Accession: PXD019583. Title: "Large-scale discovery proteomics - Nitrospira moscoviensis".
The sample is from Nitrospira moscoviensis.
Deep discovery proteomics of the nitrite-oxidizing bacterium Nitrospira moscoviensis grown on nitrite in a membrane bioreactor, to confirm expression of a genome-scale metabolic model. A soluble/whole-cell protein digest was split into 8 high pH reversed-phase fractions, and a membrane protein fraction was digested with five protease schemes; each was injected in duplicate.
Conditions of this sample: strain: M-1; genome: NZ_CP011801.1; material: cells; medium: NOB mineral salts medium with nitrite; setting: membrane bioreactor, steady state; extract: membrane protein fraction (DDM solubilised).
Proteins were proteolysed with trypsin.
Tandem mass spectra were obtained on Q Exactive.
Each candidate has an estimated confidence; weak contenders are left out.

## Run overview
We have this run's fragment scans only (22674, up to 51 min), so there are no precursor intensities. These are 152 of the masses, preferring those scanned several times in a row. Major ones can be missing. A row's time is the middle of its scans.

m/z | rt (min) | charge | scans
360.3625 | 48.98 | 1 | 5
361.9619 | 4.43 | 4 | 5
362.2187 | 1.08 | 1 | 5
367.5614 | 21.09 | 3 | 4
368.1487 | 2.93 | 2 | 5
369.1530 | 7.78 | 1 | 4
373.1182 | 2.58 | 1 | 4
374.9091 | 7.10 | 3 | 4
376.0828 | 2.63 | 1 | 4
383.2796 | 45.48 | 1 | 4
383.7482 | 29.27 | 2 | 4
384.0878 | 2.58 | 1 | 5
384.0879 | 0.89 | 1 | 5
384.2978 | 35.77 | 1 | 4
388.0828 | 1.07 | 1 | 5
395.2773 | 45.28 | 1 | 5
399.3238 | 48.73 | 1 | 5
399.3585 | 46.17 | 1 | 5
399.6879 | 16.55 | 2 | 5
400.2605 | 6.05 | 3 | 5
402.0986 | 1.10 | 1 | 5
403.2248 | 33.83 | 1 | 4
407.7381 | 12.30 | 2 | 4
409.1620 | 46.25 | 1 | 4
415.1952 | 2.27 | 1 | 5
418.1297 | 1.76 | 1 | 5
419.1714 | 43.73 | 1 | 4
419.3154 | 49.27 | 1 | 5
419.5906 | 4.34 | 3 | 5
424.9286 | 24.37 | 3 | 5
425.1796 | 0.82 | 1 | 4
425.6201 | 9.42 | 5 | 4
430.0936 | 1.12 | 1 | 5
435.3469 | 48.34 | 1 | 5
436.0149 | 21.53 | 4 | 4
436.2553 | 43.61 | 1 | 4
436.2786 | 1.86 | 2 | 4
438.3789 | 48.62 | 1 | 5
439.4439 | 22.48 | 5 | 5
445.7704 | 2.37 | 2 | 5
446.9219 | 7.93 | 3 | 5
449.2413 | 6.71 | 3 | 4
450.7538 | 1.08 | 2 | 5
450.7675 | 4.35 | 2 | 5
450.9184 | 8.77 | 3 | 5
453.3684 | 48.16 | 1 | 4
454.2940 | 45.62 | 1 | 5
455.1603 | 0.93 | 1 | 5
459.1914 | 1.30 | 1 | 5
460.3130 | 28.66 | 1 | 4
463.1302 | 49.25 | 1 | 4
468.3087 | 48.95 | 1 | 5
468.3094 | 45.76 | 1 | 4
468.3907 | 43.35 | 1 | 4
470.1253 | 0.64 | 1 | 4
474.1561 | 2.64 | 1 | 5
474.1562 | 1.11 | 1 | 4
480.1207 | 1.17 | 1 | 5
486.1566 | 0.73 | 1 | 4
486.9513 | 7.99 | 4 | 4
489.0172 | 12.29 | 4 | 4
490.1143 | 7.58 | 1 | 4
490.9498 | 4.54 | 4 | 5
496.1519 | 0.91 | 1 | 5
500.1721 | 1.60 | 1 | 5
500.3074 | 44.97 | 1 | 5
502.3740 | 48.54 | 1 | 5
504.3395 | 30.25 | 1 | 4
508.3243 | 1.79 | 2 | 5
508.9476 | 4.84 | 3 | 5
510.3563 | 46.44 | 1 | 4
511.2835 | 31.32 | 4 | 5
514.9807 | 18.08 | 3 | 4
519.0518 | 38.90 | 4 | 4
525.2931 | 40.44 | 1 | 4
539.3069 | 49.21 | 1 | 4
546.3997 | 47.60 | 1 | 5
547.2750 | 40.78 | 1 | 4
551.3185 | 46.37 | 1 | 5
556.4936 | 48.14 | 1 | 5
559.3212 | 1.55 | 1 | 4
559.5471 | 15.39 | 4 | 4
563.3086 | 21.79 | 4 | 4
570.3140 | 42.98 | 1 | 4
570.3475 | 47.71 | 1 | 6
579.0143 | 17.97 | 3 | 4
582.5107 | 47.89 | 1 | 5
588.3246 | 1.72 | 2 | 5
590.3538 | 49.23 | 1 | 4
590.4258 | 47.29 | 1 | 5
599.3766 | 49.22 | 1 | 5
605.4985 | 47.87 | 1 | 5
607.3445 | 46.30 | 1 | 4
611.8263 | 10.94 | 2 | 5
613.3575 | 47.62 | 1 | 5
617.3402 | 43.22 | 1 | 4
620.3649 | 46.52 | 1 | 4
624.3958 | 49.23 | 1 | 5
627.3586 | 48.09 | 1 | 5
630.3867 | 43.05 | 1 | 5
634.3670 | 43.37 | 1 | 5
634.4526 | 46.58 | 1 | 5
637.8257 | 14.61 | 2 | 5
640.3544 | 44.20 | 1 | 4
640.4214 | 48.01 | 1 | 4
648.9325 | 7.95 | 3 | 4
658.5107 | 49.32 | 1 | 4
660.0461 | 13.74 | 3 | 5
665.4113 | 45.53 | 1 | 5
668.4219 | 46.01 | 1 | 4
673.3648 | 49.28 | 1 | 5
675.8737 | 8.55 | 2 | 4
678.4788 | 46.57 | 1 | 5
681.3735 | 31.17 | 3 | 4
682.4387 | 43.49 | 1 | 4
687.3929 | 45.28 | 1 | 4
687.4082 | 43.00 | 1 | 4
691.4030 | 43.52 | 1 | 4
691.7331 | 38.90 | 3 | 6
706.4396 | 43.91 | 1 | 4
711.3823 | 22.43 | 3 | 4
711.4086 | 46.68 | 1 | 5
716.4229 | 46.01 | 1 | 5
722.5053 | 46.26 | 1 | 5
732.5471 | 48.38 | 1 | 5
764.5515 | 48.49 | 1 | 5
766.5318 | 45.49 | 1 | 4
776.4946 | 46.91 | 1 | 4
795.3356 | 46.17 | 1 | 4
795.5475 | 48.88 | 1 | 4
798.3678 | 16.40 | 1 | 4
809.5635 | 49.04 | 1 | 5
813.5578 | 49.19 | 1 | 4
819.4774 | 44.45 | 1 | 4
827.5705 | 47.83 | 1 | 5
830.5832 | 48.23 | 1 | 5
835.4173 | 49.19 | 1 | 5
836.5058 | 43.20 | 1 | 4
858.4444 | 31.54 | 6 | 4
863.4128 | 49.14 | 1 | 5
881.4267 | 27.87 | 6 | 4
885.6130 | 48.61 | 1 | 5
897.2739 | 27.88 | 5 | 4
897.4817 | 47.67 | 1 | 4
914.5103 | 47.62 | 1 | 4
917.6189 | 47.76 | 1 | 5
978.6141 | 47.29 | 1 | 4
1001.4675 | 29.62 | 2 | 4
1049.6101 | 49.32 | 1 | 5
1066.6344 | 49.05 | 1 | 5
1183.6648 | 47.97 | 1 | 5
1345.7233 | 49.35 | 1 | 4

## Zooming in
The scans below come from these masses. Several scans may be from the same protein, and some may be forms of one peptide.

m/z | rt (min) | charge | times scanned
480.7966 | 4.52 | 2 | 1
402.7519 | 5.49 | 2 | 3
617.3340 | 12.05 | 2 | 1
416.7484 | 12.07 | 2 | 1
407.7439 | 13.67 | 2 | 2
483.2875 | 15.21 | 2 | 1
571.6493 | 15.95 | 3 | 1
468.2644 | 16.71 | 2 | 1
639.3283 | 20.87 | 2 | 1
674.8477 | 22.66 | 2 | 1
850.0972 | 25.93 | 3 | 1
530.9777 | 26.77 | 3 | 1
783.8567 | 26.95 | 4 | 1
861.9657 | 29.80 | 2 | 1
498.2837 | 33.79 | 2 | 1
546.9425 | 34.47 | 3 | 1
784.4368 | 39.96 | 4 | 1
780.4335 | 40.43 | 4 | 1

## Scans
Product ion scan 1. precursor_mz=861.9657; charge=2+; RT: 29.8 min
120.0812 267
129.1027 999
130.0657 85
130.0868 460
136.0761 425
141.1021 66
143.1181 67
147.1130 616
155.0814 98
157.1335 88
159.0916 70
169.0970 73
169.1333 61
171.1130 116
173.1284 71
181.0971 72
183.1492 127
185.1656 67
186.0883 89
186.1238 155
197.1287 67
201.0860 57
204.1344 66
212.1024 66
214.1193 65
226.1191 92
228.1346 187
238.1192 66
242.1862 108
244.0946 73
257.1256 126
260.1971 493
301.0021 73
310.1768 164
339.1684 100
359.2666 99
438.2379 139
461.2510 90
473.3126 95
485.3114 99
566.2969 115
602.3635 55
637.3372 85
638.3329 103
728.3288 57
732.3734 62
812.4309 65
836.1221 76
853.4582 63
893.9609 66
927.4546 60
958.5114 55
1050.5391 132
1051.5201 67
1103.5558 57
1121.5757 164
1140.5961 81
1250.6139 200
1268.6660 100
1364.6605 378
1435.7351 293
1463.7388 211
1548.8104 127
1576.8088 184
Proposed peptides:
* (pyro)-QVVQQAQREAENVLK (high, 99%)
Ion assignments: 129.1027 -> y1-H2O, 130.0868 -> y1-NH3, 147.1130 -> y1, 186.1238 -> internal NV-CO, 201.0860 -> internal EA, 214.1193 -> internal NV, 228.1346 -> internal VQ, 242.1862 -> y2-H2O, 244.0946 -> internal EN, 257.1256 -> internal QQ, 260.1971 -> y2, 310.1768 -> b3, 359.2666 -> y3, 438.2379 -> b4, 461.2510 -> b8 2+, 473.3126 -> y4, 566.2969 -> b5, 602.3635 -> y5, 637.3372 -> b6, 732.3734 -> b13 2+, 853.4582 -> parent-NH3 2+, 1050.5391 -> b9, 1103.5558 -> b10-H2O, 1121.5757 -> b10, 1140.5961 -> y10-NH3, 1250.6139 -> b11, 1268.6660 -> y11-NH3, 1364.6605 -> b12, 1435.7351 -> a13, 1463.7388 -> b13, 1576.8088 -> b14

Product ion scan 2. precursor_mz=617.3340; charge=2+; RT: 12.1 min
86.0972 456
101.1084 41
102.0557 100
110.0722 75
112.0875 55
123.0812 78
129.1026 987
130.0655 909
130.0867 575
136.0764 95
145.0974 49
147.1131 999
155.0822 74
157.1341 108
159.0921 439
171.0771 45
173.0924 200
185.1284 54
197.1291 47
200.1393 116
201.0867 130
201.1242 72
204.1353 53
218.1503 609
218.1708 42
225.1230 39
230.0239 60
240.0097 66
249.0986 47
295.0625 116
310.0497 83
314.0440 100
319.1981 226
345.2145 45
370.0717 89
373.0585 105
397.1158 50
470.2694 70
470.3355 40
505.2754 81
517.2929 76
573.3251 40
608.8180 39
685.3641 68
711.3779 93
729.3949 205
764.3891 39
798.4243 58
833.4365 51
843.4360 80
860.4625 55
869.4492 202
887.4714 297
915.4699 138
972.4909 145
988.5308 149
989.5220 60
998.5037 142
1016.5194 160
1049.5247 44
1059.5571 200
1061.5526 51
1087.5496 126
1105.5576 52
Proposed peptides:
* AELRGTTWTAK (high, 99%)
Ion assignments: 86.0972 -> imm(L/I), 101.1084 -> imm(K), 102.0557 -> imm(E), 112.0875 -> imm(R-NH3), 129.1026 -> y1-H2O, 130.0867 -> y1-NH3, 147.1131 -> y1, 159.0921 -> imm(W), 173.0924 -> a2, 200.1393 -> y2-H2O, 201.0867 -> b2, 201.1242 -> y2-NH3, 218.1503 -> y2, 319.1981 -> y3, 470.2694 -> b4, 505.2754 -> y4, 517.2929 -> y9 2+, 608.8180 -> parent-NH3 2+, 711.3779 -> b7-H2O, 729.3949 -> b7, 764.3891 -> y7, 887.4714 -> a8, 915.4699 -> b8, 998.5037 -> b9-H2O, 1016.5194 -> b9, 1059.5571 -> a10, 1087.5496 -> b10

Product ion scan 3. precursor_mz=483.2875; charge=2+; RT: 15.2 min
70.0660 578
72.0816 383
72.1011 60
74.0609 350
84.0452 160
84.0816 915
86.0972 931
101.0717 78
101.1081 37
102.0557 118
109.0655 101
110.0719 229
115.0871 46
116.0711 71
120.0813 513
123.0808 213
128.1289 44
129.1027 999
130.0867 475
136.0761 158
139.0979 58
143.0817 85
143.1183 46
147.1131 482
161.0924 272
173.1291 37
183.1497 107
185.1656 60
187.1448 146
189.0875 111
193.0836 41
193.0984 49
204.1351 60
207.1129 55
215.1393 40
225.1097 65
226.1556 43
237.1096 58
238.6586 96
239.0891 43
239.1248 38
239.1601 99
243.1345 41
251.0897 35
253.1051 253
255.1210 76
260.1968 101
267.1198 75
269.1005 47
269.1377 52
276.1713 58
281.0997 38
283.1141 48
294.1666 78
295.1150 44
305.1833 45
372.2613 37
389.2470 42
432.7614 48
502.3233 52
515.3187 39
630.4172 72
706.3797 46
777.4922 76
Proposed peptides:
* TSFKELIK (high, 99%)
Ion assignments: 74.0609 -> a1, 84.0452 -> imm(E-H2O), 84.0816 -> imm(K-NH3), 86.0972 -> imm(L/I), 101.1081 -> imm(K), 102.0557 -> imm(E), 120.0813 -> imm(F), 129.1027 -> y1-H2O, 130.0867 -> y1-NH3, 147.1131 -> y1, 161.0924 -> a2, 189.0875 -> b2, 260.1968 -> y2, 389.2470 -> y6 2+, 432.7614 -> y7 2+, 502.3233 -> y4, 630.4172 -> y5, 706.3797 -> b6, 777.4922 -> y6

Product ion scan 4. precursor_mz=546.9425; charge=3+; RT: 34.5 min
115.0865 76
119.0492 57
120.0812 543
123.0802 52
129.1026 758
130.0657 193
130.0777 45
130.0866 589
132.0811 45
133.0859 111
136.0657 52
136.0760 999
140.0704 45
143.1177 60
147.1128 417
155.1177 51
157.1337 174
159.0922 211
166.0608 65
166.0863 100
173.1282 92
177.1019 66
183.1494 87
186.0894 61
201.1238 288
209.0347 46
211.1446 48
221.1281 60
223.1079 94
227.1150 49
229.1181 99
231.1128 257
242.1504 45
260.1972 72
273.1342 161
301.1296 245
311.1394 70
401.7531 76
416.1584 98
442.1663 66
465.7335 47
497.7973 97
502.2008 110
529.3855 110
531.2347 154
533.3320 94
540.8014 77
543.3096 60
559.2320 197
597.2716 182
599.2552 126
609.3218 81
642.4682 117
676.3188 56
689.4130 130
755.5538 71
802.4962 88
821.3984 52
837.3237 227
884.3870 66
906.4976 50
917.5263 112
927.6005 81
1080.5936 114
Proposed peptides:
* (pyro)-QFYHYDISRWLK (high, 99%)
Ion assignments: 120.0812 -> imm(F), 129.1026 -> y1-H2O, 130.0866 -> y1-NH3, 136.0760 -> imm(Y), 147.1128 -> y1, 159.0922 -> imm(W), 173.1282 -> internal IS-CO, 201.1238 -> internal IS, 229.1181 -> internal DI, 231.1128 -> a2, 260.1972 -> y2, 273.1342 -> internal YH-CO, 301.1296 -> internal YH, 311.1394 -> internal FY, 401.7531 -> y6 2+, 416.1584 -> internal HYD, 531.2347 -> a4, 540.8014 -> y8 2+, 543.3096 -> internal ISRW, 559.2320 -> b4, 597.2716 -> b9 2+, 609.3218 -> y9 2+, 689.4130 -> y5, 802.4962 -> y6, 837.3237 -> b6, 917.5263 -> y7, 1080.5936 -> y8

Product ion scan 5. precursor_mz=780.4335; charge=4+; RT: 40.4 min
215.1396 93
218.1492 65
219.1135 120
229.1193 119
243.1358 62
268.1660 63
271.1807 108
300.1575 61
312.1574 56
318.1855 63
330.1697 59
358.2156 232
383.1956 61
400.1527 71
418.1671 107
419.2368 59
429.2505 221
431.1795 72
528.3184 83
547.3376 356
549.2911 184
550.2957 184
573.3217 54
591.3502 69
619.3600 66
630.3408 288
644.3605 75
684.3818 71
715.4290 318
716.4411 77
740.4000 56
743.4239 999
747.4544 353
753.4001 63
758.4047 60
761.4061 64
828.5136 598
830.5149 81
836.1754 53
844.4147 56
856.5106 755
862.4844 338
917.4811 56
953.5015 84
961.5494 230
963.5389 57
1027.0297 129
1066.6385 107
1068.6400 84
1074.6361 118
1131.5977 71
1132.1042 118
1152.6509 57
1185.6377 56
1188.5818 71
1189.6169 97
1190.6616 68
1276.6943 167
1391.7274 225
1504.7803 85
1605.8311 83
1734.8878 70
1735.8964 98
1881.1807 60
Proposed peptides:
* VRSMVGLIPLFAVETLDSDLVDSLPRFK with an M+1 precursor (high, 99%)
Ion assignments: 215.1396 -> internal TL, 219.1135 -> internal FA, 229.1193 -> b4-NH3 2+, 300.1575 -> internal AVE, 312.1574 -> internal VET-H2O, 330.1697 -> internal VET, 358.2156 -> internal PLF, 429.2505 -> internal PLFA, 431.1795 -> internal LDSD, 528.3184 -> internal PLFAV, 547.3376 -> y4, 573.3217 -> b5, 630.3408 -> b6, 715.4290 -> a7, 743.4239 -> b7, 747.4544 -> y6, 828.5136 -> a8, 856.5106 -> b8, 862.4844 -> y7, 917.4811 -> y16 2+, 961.5494 -> y8, 1066.6385 -> b10, 1074.6361 -> y9, 1131.5977 -> y20 2+, 1132.1042 -> y20 2+ 13C, 1276.6943 -> y11, 1391.7274 -> y12, 1504.7803 -> y13, 1605.8311 -> y14, 1734.8878 -> y15, 1735.8964 -> y15 13C

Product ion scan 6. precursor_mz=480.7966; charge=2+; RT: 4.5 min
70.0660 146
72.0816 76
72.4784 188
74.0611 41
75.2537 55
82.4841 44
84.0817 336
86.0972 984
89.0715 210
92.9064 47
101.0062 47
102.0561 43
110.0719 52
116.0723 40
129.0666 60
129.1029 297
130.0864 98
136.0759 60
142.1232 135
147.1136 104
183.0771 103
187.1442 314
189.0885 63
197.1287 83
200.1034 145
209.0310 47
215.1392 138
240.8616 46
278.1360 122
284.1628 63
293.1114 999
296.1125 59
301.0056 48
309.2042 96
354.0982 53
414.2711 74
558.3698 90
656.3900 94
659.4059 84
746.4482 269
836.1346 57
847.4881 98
Proposed peptides:
* ITSTAARIK (medium, 80%)
Ion assignments: 74.0611 -> imm(T), 84.0817 -> imm(K-NH3), 86.0972 -> imm(L/I), 129.1029 -> y1-H2O, 130.0864 -> y1-NH3, 147.1136 -> y1, 187.1442 -> a2, 197.1287 -> b2-H2O, 215.1392 -> b2, 284.1628 -> b3-H2O, 558.3698 -> y5, 746.4482 -> y7, 847.4881 -> y8

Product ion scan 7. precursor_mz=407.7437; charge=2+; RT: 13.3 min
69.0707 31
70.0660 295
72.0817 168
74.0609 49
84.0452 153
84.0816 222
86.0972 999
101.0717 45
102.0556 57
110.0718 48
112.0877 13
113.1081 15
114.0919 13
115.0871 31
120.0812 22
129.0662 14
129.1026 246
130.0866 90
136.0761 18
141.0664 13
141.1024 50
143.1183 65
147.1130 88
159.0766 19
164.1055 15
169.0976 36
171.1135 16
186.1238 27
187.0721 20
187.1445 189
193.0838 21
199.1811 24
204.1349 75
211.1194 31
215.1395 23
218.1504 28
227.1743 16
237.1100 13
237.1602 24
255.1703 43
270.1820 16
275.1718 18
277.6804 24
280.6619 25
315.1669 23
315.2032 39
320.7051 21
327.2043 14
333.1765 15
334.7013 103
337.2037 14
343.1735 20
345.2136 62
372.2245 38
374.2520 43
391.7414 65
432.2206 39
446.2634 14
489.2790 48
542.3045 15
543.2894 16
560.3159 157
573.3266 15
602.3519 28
Proposed peptides:
* (fo)-LLADRAK (fairly high, 85%)
Ion assignments: 84.0816 -> imm(K-NH3), 86.0972 -> imm(L/I), 112.0877 -> imm(R-NH3), 114.0919 -> a1, 129.1026 -> y1-H2O, 130.0866 -> y1-NH3, 147.1130 -> y1, 218.1504 -> y2, 227.1743 -> a2, 237.1602 -> b2-H2O, 255.1703 -> b2, 280.6619 -> y5 2+, 337.2037 -> y6 2+, 343.1735 -> internal ADR, 374.2520 -> y3, 489.2790 -> y4, 542.3045 -> y5-H2O, 543.2894 -> y5-NH3, 560.3159 -> y5

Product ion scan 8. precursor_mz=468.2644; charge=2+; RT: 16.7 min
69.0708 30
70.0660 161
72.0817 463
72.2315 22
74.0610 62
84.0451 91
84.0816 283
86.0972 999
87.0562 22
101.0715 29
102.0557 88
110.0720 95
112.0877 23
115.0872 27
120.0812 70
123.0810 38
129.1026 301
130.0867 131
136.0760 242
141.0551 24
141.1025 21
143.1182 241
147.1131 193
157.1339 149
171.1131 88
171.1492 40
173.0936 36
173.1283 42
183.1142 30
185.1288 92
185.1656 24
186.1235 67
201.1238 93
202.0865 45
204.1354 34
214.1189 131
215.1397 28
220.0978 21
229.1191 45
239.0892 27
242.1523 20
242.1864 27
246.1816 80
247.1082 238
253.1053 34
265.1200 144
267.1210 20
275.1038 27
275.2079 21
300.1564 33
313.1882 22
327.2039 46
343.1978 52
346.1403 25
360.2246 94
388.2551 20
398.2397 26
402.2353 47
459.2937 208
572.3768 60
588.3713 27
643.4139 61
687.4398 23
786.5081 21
Proposed peptides: no peptide assigned

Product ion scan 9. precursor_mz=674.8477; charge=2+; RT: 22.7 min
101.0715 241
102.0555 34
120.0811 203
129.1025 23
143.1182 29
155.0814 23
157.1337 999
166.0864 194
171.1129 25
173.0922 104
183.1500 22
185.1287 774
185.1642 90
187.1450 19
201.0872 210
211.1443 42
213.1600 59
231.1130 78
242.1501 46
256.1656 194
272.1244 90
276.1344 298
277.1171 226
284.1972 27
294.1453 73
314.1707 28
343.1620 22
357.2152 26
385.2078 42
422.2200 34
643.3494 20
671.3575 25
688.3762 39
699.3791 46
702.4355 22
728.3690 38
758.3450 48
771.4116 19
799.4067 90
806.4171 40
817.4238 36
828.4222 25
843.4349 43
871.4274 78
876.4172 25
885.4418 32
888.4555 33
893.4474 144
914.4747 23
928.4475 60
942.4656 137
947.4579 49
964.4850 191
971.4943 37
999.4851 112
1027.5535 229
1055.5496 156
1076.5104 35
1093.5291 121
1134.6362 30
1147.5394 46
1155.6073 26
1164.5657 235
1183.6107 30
Proposed peptides:
* ALAEASREGGLQF (high, 99%)
Ion assignments: 101.0715 -> imm(Q), 102.0555 -> imm(E), 120.0811 -> imm(F), 143.1182 -> internal GL-CO, 157.1337 -> a2, 166.0864 -> y1, 171.1129 -> internal GL, 173.0922 -> internal AE-CO, 185.1287 -> b2, 201.0872 -> internal AE, 242.1501 -> internal LQ, 256.1656 -> b3, 272.1244 -> internal AEA, 276.1344 -> y2-H2O, 277.1171 -> y2-NH3, 294.1453 -> y2, 314.1707 -> internal LAE, 357.2152 -> a4, 385.2078 -> b4, 699.3791 -> b7, 806.4171 -> y7, 828.4222 -> b8, 876.4172 -> y8-NH3, 885.4418 -> b9, 893.4474 -> y8, 914.4747 -> a10, 942.4656 -> b10, 947.4579 -> y9-NH3, 964.4850 -> y9, 1027.5535 -> a11, 1055.5496 -> b11, 1076.5104 -> y10-NH3, 1093.5291 -> y10, 1147.5394 -> y11-NH3, 1155.6073 -> a12, 1164.5657 -> y11, 1183.6107 -> b12

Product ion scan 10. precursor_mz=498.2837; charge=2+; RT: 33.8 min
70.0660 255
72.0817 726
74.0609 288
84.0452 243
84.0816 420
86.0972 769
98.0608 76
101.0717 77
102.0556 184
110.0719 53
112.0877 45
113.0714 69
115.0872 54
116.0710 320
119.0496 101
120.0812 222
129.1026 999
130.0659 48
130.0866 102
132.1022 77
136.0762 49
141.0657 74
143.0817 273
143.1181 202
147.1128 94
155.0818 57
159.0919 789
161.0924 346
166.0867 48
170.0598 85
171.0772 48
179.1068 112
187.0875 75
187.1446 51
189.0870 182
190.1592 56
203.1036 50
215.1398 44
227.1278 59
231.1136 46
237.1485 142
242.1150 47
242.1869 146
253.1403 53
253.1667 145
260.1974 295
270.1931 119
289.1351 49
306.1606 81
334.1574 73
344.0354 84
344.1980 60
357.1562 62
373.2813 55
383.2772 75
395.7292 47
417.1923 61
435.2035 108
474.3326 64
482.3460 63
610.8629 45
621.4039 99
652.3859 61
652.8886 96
Proposed peptides: none found

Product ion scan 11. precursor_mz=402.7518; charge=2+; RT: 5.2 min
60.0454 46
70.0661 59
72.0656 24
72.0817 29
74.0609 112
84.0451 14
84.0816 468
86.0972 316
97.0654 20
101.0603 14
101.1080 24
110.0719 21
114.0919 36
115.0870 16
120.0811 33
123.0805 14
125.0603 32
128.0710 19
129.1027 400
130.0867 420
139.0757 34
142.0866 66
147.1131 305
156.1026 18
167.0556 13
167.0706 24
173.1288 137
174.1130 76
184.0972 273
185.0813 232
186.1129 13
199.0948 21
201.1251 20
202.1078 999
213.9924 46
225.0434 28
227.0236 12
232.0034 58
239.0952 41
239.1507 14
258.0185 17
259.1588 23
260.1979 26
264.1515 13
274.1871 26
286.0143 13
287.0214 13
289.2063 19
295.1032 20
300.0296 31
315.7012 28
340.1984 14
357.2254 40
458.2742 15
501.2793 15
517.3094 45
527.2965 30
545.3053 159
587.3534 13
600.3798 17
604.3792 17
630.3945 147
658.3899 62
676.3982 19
Proposed peptides:
* SLRTSLK (fairly high, 95%)
Ion assignments: 60.0454 -> a1, 74.0609 -> imm(T), 84.0816 -> imm(K-NH3), 86.0972 -> imm(L/I), 101.1080 -> imm(K), 129.1027 -> y1-H2O, 130.0867 -> y1-NH3, 147.1131 -> y1, 173.1288 -> a2, 201.1251 -> b2, 260.1979 -> y2, 264.1515 -> b5-H2O 2+, 340.1984 -> b3-NH3, 357.2254 -> b3, 458.2742 -> b4, 517.3094 -> a5, 527.2965 -> b5-H2O, 545.3053 -> b5, 587.3534 -> y5-NH3, 604.3792 -> y5, 630.3945 -> a6, 658.3899 -> b6

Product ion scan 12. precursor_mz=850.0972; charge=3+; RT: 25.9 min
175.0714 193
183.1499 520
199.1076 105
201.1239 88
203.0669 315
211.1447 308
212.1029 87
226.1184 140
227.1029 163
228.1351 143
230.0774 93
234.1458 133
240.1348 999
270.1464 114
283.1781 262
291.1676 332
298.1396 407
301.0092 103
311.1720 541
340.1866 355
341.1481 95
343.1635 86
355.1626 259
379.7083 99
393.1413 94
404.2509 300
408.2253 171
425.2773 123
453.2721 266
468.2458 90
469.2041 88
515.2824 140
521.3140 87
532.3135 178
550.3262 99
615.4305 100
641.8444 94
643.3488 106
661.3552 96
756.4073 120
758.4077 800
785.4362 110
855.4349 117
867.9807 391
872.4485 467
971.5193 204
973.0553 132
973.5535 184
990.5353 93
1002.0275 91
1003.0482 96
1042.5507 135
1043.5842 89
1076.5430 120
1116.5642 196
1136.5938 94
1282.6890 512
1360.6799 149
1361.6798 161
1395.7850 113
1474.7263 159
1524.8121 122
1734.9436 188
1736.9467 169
Proposed peptides:
* DSINDYIVRGDKEAVNPEQIGSK with an M+1 precursor (high, 99%)
Ion assignments: 175.0714 -> a2, 203.0669 -> b2, 234.1458 -> y2, 291.1676 -> y3, 298.1396 -> b3-H2O, 311.1720 -> internal VNP, 341.1481 -> internal NPE, 343.1635 -> internal IND, 355.1626 -> internal PEQ, 379.7083 -> y7 2+, 393.1413 -> internal NDY, 404.2509 -> y4, 468.2458 -> internal PEQI, 469.2041 -> internal NPEQ, 515.2824 -> y5-NH3, 532.3135 -> y5, 641.8444 -> y12-NH3 2+, 643.3488 -> y6-H2O, 661.3552 -> y6, 758.4077 -> y7, 855.4349 -> y8-NH3, 872.4485 -> y8, 971.5193 -> y9, 1002.0275 -> y18 2+, 1042.5507 -> y10, 1076.5430 -> b9, 1116.5642 -> y20 2+

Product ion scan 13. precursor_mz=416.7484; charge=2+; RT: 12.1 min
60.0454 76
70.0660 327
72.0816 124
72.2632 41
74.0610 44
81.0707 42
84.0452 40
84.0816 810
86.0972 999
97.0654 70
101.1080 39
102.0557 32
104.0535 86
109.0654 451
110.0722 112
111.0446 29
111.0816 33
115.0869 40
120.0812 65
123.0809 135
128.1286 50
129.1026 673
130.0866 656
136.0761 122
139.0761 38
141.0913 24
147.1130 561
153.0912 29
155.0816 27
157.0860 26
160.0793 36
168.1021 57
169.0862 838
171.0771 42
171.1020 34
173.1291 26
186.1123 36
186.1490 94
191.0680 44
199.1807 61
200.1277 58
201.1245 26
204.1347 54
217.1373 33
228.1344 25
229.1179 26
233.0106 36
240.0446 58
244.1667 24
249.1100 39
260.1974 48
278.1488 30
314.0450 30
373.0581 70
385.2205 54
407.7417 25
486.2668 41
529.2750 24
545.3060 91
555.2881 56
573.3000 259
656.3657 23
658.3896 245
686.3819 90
Against scan 11, the neutral mass is about 27.99 Da heavier. The peaks in common include scan 11's y1 and y2. Shifted by that mass: that scan's b2 to 229.1179, b3 to 385.2205, b4 to 486.2668, b5 to 573.3000, b6 to 686.3819.
Proposed peptides:
* (fo)-SLRTSLK (medium, 80%)
* S(fo)LRTSLK (very low, 5%)
Ion assignments (best match): 60.0454 -> imm(S), 74.0610 -> imm(T), 84.0816 -> imm(K-NH3), 86.0972 -> imm(L/I), 101.1080 -> imm(K), 129.1026 -> y1-H2O, 130.0866 -> y1-NH3, 147.1130 -> y1, 201.1245 -> a2, 229.1179 -> b2, 260.1974 -> y2, 278.1488 -> b5-H2O 2+, 385.2205 -> b3, 407.7417 -> parent-H2O 2+, 486.2668 -> b4, 545.3060 -> a5, 555.2881 -> b5-H2O, 573.3000 -> b5, 658.3896 -> a6, 686.3819 -> b6

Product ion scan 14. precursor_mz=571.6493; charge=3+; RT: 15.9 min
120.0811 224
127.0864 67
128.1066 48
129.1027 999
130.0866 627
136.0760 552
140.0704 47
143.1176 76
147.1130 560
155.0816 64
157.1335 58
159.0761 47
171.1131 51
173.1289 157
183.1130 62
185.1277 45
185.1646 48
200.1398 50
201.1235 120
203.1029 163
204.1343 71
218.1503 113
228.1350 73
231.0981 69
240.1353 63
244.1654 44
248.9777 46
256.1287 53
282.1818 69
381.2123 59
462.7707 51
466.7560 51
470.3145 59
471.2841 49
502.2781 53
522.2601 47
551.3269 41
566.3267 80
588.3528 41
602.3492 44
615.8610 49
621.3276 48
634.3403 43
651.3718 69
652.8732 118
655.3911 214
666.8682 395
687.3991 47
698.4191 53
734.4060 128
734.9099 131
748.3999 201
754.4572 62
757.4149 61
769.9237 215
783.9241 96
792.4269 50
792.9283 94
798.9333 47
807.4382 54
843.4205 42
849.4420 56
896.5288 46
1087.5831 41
Proposed peptides:
* VTVIRESRYVEYAK (high, 99%)
Ion assignments: 129.1027 -> y1-H2O, 130.0866 -> y1-NH3, 136.0760 -> imm(Y), 147.1130 -> y1, 173.1289 -> a2, 183.1130 -> b2-H2O, 200.1398 -> y2-H2O, 201.1235 -> b2, 218.1503 -> y2, 282.1818 -> b3-H2O, 381.2123 -> y3, 462.7707 -> b8-NH3 2+, 471.2841 -> b8 2+, 602.3492 -> b10 2+, 666.8682 -> b11 2+, 698.4191 -> b6, 748.3999 -> b12 2+, 783.9241 -> b13 2+, 807.4382 -> y13 2+, 1087.5831 -> b9-NH3

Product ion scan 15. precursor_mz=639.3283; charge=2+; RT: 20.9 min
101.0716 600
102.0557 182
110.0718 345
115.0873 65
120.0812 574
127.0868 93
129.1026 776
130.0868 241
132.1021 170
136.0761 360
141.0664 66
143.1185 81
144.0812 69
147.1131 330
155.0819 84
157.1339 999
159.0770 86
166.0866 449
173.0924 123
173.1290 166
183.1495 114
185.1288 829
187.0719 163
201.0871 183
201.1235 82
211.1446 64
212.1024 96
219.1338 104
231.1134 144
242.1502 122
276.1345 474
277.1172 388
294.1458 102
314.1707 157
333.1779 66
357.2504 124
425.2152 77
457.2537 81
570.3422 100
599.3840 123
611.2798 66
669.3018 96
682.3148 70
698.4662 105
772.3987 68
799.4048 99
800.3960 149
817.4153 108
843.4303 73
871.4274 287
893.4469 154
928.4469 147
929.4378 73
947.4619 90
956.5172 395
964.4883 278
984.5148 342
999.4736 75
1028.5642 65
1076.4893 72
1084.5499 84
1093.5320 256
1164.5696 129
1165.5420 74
Compared with scan 9, this peptide measures about 71.04 Da lighter. Recurring here: scan 9's y1, y2, y8, y9, y10 and y11. Shifted by that mass: scan 9's b3 to 185.1288 (b2 here), b4 to 314.1707 (b3 here), b10 to 871.4274 (b9 here), b11 to 984.5148 (b10 here).
Proposed peptides:
* LAEASREGGLQF (high, 99%)
Ion assignments: 101.0716 -> imm(Q), 102.0557 -> imm(E), 120.0812 -> imm(F), 157.1339 -> a2, 166.0866 -> y1, 185.1288 -> b2, 276.1345 -> y2-H2O, 277.1172 -> y2-NH3, 294.1458 -> y2, 314.1707 -> b3, 843.4303 -> a9, 871.4274 -> b9, 893.4469 -> y8, 947.4619 -> y9-NH3, 956.5172 -> a10, 964.4883 -> y9, 984.5148 -> b10, 1093.5320 -> y10, 1164.5696 -> y11

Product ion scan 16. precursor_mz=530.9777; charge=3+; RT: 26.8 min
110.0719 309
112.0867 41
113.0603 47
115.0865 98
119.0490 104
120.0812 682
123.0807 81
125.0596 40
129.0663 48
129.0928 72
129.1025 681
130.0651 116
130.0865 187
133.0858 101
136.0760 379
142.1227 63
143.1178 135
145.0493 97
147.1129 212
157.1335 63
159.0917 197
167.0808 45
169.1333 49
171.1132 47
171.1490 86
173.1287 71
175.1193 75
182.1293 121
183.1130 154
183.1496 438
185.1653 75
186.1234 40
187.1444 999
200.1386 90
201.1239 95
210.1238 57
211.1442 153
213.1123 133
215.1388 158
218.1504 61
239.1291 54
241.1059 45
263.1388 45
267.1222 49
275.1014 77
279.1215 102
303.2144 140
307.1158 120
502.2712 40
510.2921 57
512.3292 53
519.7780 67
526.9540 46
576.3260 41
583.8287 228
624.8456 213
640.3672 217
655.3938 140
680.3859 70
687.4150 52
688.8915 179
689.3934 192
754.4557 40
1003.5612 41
Proposed peptides:
* TIPLFGRIFAGDRK (fairly high, 90%)
Ion assignments: 112.0867 -> imm(R-NH3), 120.0812 -> imm(F), 129.1025 -> y1-H2O, 130.0865 -> y1-NH3, 147.1129 -> y1, 187.1444 -> a2, 215.1388 -> b2, 303.2144 -> y2, 510.2921 -> y9 2+, 583.8287 -> y10 2+, 640.3672 -> y11 2+, 680.3859 -> y12-NH3 2+, 688.8915 -> y12 2+, 689.3934 -> y12 2+ 13C

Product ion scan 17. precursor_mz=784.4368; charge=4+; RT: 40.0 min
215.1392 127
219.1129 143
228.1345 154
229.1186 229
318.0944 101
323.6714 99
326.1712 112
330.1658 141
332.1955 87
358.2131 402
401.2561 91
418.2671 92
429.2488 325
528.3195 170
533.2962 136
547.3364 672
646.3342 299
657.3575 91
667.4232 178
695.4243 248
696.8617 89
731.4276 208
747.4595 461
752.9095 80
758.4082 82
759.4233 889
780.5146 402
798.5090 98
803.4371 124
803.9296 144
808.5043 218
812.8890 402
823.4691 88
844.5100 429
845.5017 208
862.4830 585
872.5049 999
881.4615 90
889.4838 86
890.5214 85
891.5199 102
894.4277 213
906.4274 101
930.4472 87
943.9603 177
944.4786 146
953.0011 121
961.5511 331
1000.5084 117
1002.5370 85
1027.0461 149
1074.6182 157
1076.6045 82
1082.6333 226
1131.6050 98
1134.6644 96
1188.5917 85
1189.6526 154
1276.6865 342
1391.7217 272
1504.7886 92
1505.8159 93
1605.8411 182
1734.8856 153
Proposed peptides:
* VRSM(ox)VGLIPLFAVETLDSDLVDSLPRFK with an M+1 precursor (high, 99%)
Ion assignments: 215.1392 -> internal TL, 219.1129 -> internal FA, 229.1186 -> internal VE, 318.0944 -> internal DSD, 323.6714 -> b6 2+, 330.1658 -> internal VET, 332.1955 -> internal LFA, 358.2131 -> internal PLF, 429.2488 -> internal PLFA, 528.3195 -> internal PLFAV, 547.3364 -> y4, 646.3342 -> b6, 657.3575 -> internal PLFAVE, 695.4243 -> b7-CH4SO, 731.4276 -> a7, 747.4595 -> y6, 752.9095 -> y13 2+, 759.4233 -> b7, 803.4371 -> y14 2+, 808.5043 -> b8-CH4SO, 844.5100 -> a8, 862.4830 -> y7, 872.5049 -> b8, 944.4786 -> y17-NH3 2+, 953.0011 -> y17 2+, 961.5511 -> y8, 1074.6182 -> y9, 1082.6333 -> b10, 1131.6050 -> y20 2+, 1189.6526 -> y10, 1276.6865 -> y11, 1391.7217 -> y12, 1504.7886 -> y13, 1605.8411 -> y14, 1734.8856 -> y15

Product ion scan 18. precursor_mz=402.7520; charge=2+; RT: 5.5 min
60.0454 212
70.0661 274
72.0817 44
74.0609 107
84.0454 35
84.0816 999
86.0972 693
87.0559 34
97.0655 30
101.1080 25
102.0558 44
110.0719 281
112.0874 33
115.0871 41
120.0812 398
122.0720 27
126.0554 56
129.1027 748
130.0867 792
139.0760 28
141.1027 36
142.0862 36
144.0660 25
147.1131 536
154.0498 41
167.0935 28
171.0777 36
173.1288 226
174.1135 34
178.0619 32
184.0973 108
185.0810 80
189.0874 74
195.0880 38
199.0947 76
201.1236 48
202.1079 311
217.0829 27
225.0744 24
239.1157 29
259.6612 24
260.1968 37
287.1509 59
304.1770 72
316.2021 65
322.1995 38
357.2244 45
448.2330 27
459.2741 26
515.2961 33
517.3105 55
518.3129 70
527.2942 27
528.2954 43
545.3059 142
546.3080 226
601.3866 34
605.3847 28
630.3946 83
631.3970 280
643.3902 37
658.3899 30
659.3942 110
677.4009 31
Same precursor as scan 11 and at about the same time. Recurring here: scan 11's b2, b3, b5, b6, y1 and y2.
Proposed peptides:
* SLRTSLK (medium, 75%)
Ion assignments: 60.0454 -> a1, 74.0609 -> imm(T), 84.0816 -> imm(K-NH3), 86.0972 -> imm(L/I), 101.1080 -> imm(K), 112.0874 -> imm(R-NH3), 129.1027 -> y1-H2O, 130.0867 -> y1-NH3, 147.1131 -> y1, 173.1288 -> a2, 201.1236 -> b2, 260.1968 -> y2, 357.2244 -> b3, 517.3105 -> a5, 527.2942 -> b5-H2O, 545.3059 -> b5, 630.3946 -> a6, 658.3899 -> b6

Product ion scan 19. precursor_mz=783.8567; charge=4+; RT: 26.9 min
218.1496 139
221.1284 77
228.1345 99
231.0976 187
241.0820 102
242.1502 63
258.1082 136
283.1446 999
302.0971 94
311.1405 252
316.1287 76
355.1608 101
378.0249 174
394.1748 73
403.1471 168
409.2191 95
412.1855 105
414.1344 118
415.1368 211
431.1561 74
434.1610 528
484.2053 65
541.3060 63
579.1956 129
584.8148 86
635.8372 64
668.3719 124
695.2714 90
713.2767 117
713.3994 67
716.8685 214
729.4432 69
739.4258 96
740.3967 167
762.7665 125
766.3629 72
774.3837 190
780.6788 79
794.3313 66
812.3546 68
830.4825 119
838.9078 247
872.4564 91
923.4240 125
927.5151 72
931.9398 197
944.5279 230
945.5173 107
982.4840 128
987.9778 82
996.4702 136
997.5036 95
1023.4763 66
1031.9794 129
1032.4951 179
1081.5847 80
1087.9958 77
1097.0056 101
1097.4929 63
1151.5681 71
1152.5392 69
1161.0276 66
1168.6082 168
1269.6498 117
Proposed peptides:
* YFTEGDVQEAEWEDYTSHNTQRLNAK with an M+1 precursor (fairly high, 85%)
* YFTEGDVQ(deam)EAEWEDYTSHNTQRLNAK (very low, 15%)
Ion assignments (best match): 218.1496 -> y2, 228.1345 -> internal VQ, 231.0976 -> internal TE, 258.1082 -> internal QE, 283.1446 -> a2, 302.0971 -> internal EGD, 311.1405 -> b2, 316.1287 -> internal EW, 394.1748 -> b3-H2O, 403.1471 -> internal TEGD, 412.1855 -> b3, 431.1561 -> internal WED, 541.3060 -> y9 2+, 584.8148 -> y10 2+, 695.2714 -> b6-H2O, 713.2767 -> b6, 716.8685 -> y12 2+, 729.4432 -> y6, 774.3837 -> y13 2+, 794.3313 -> b7-H2O, 812.3546 -> b7, 830.4825 -> y7, 838.9078 -> y14 2+, 923.4240 -> y15-NH3 2+, 927.5151 -> y8-NH3, 931.9398 -> y15 2+, 944.5279 -> y8, 996.4702 -> y16 2+, 1023.4763 -> y17-NH3 2+, 1031.9794 -> y17 2+, 1081.5847 -> y9, 1087.9958 -> y18-NH3 2+, 1168.6082 -> y10, 1269.6498 -> y11

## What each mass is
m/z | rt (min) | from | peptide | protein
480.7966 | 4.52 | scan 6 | ITSTAARIK (uncertain) | MUR, if the peptide is right
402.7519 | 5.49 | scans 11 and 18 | SLRTSLK | rplR
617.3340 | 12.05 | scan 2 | AELRGTTWTAK | NfeD-like C-terminal domain-containing protein (A0A0K2GJ74)
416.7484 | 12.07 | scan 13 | (fo)-SLRTSLK (site uncertain) | rplR
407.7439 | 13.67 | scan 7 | (fo)-LLADRAK | rplR
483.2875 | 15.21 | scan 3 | TSFKELIK | MUR
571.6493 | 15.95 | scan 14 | VTVIRESRYVEYAK | rny
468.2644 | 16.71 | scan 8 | unknown | -
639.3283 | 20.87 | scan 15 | LAEASREGGLQF | rplR
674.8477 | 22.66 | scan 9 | ALAEASREGGLQF | rplR
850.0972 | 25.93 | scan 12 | DSINDYIVRGDKEAVNPEQIGSK with an M+1 precursor | Mannosylglycerate hydrolase MGH1-like glycoside hydrolase domain-containing protein (A0A0K2G902)
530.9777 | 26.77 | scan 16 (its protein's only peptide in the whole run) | TIPLFGRIFAGDRK | YhdP central domain-containing protein (A0A0K2GFA7) (rests on one peptide)
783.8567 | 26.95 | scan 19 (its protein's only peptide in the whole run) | YFTEGDVQEAEWEDYTSHNTQRLNAK with an M+1 precursor | capD (rests on one peptide)
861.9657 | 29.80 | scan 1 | (pyro)-QVVQQAQREAENVLK | rny
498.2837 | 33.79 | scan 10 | unknown | -
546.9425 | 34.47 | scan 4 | (pyro)-QFYHYDISRWLK | Mannosylglycerate hydrolase MGH1-like glycoside hydrolase domain-containing protein (A0A0K2G902)
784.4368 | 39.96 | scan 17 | VRSM(ox)VGLIPLFAVETLDSDLVDSLPRFK with an M+1 precursor | Mannosylglycerate hydrolase MGH1-like glycoside hydrolase domain-containing protein (A0A0K2G902)
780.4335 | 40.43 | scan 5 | VRSMVGLIPLFAVETLDSDLVDSLPRFK with an M+1 precursor | Mannosylglycerate hydrolase MGH1-like glycoside hydrolase domain-containing protein (A0A0K2G902)

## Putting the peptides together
- Scans 1 and 14: 2 peptides of Ribonuclease Y (rny, A0A0K2GHX4). These scans cover residues 55-69 and 520-533 of its 533 residues.
- Scans 4, 5, 12 and 17: 3 peptides of Mannosylglycerate hydrolase MGH1-like glycoside hydrolase domain-containing protein (NITMOv2_0996, A0A0K2G902). These scans cover residues 288-310, 388-399 and 649-676 of its 892 residues.
- Scans 7, 9, 11, 13 and 15: 4 peptides of Large ribosomal subunit protein uL18 (rplR, A0A0K2G9N2). These scans cover residues 61-67, 81-87 and 109-121 of its 121 residues. Scan 18 may belong here too.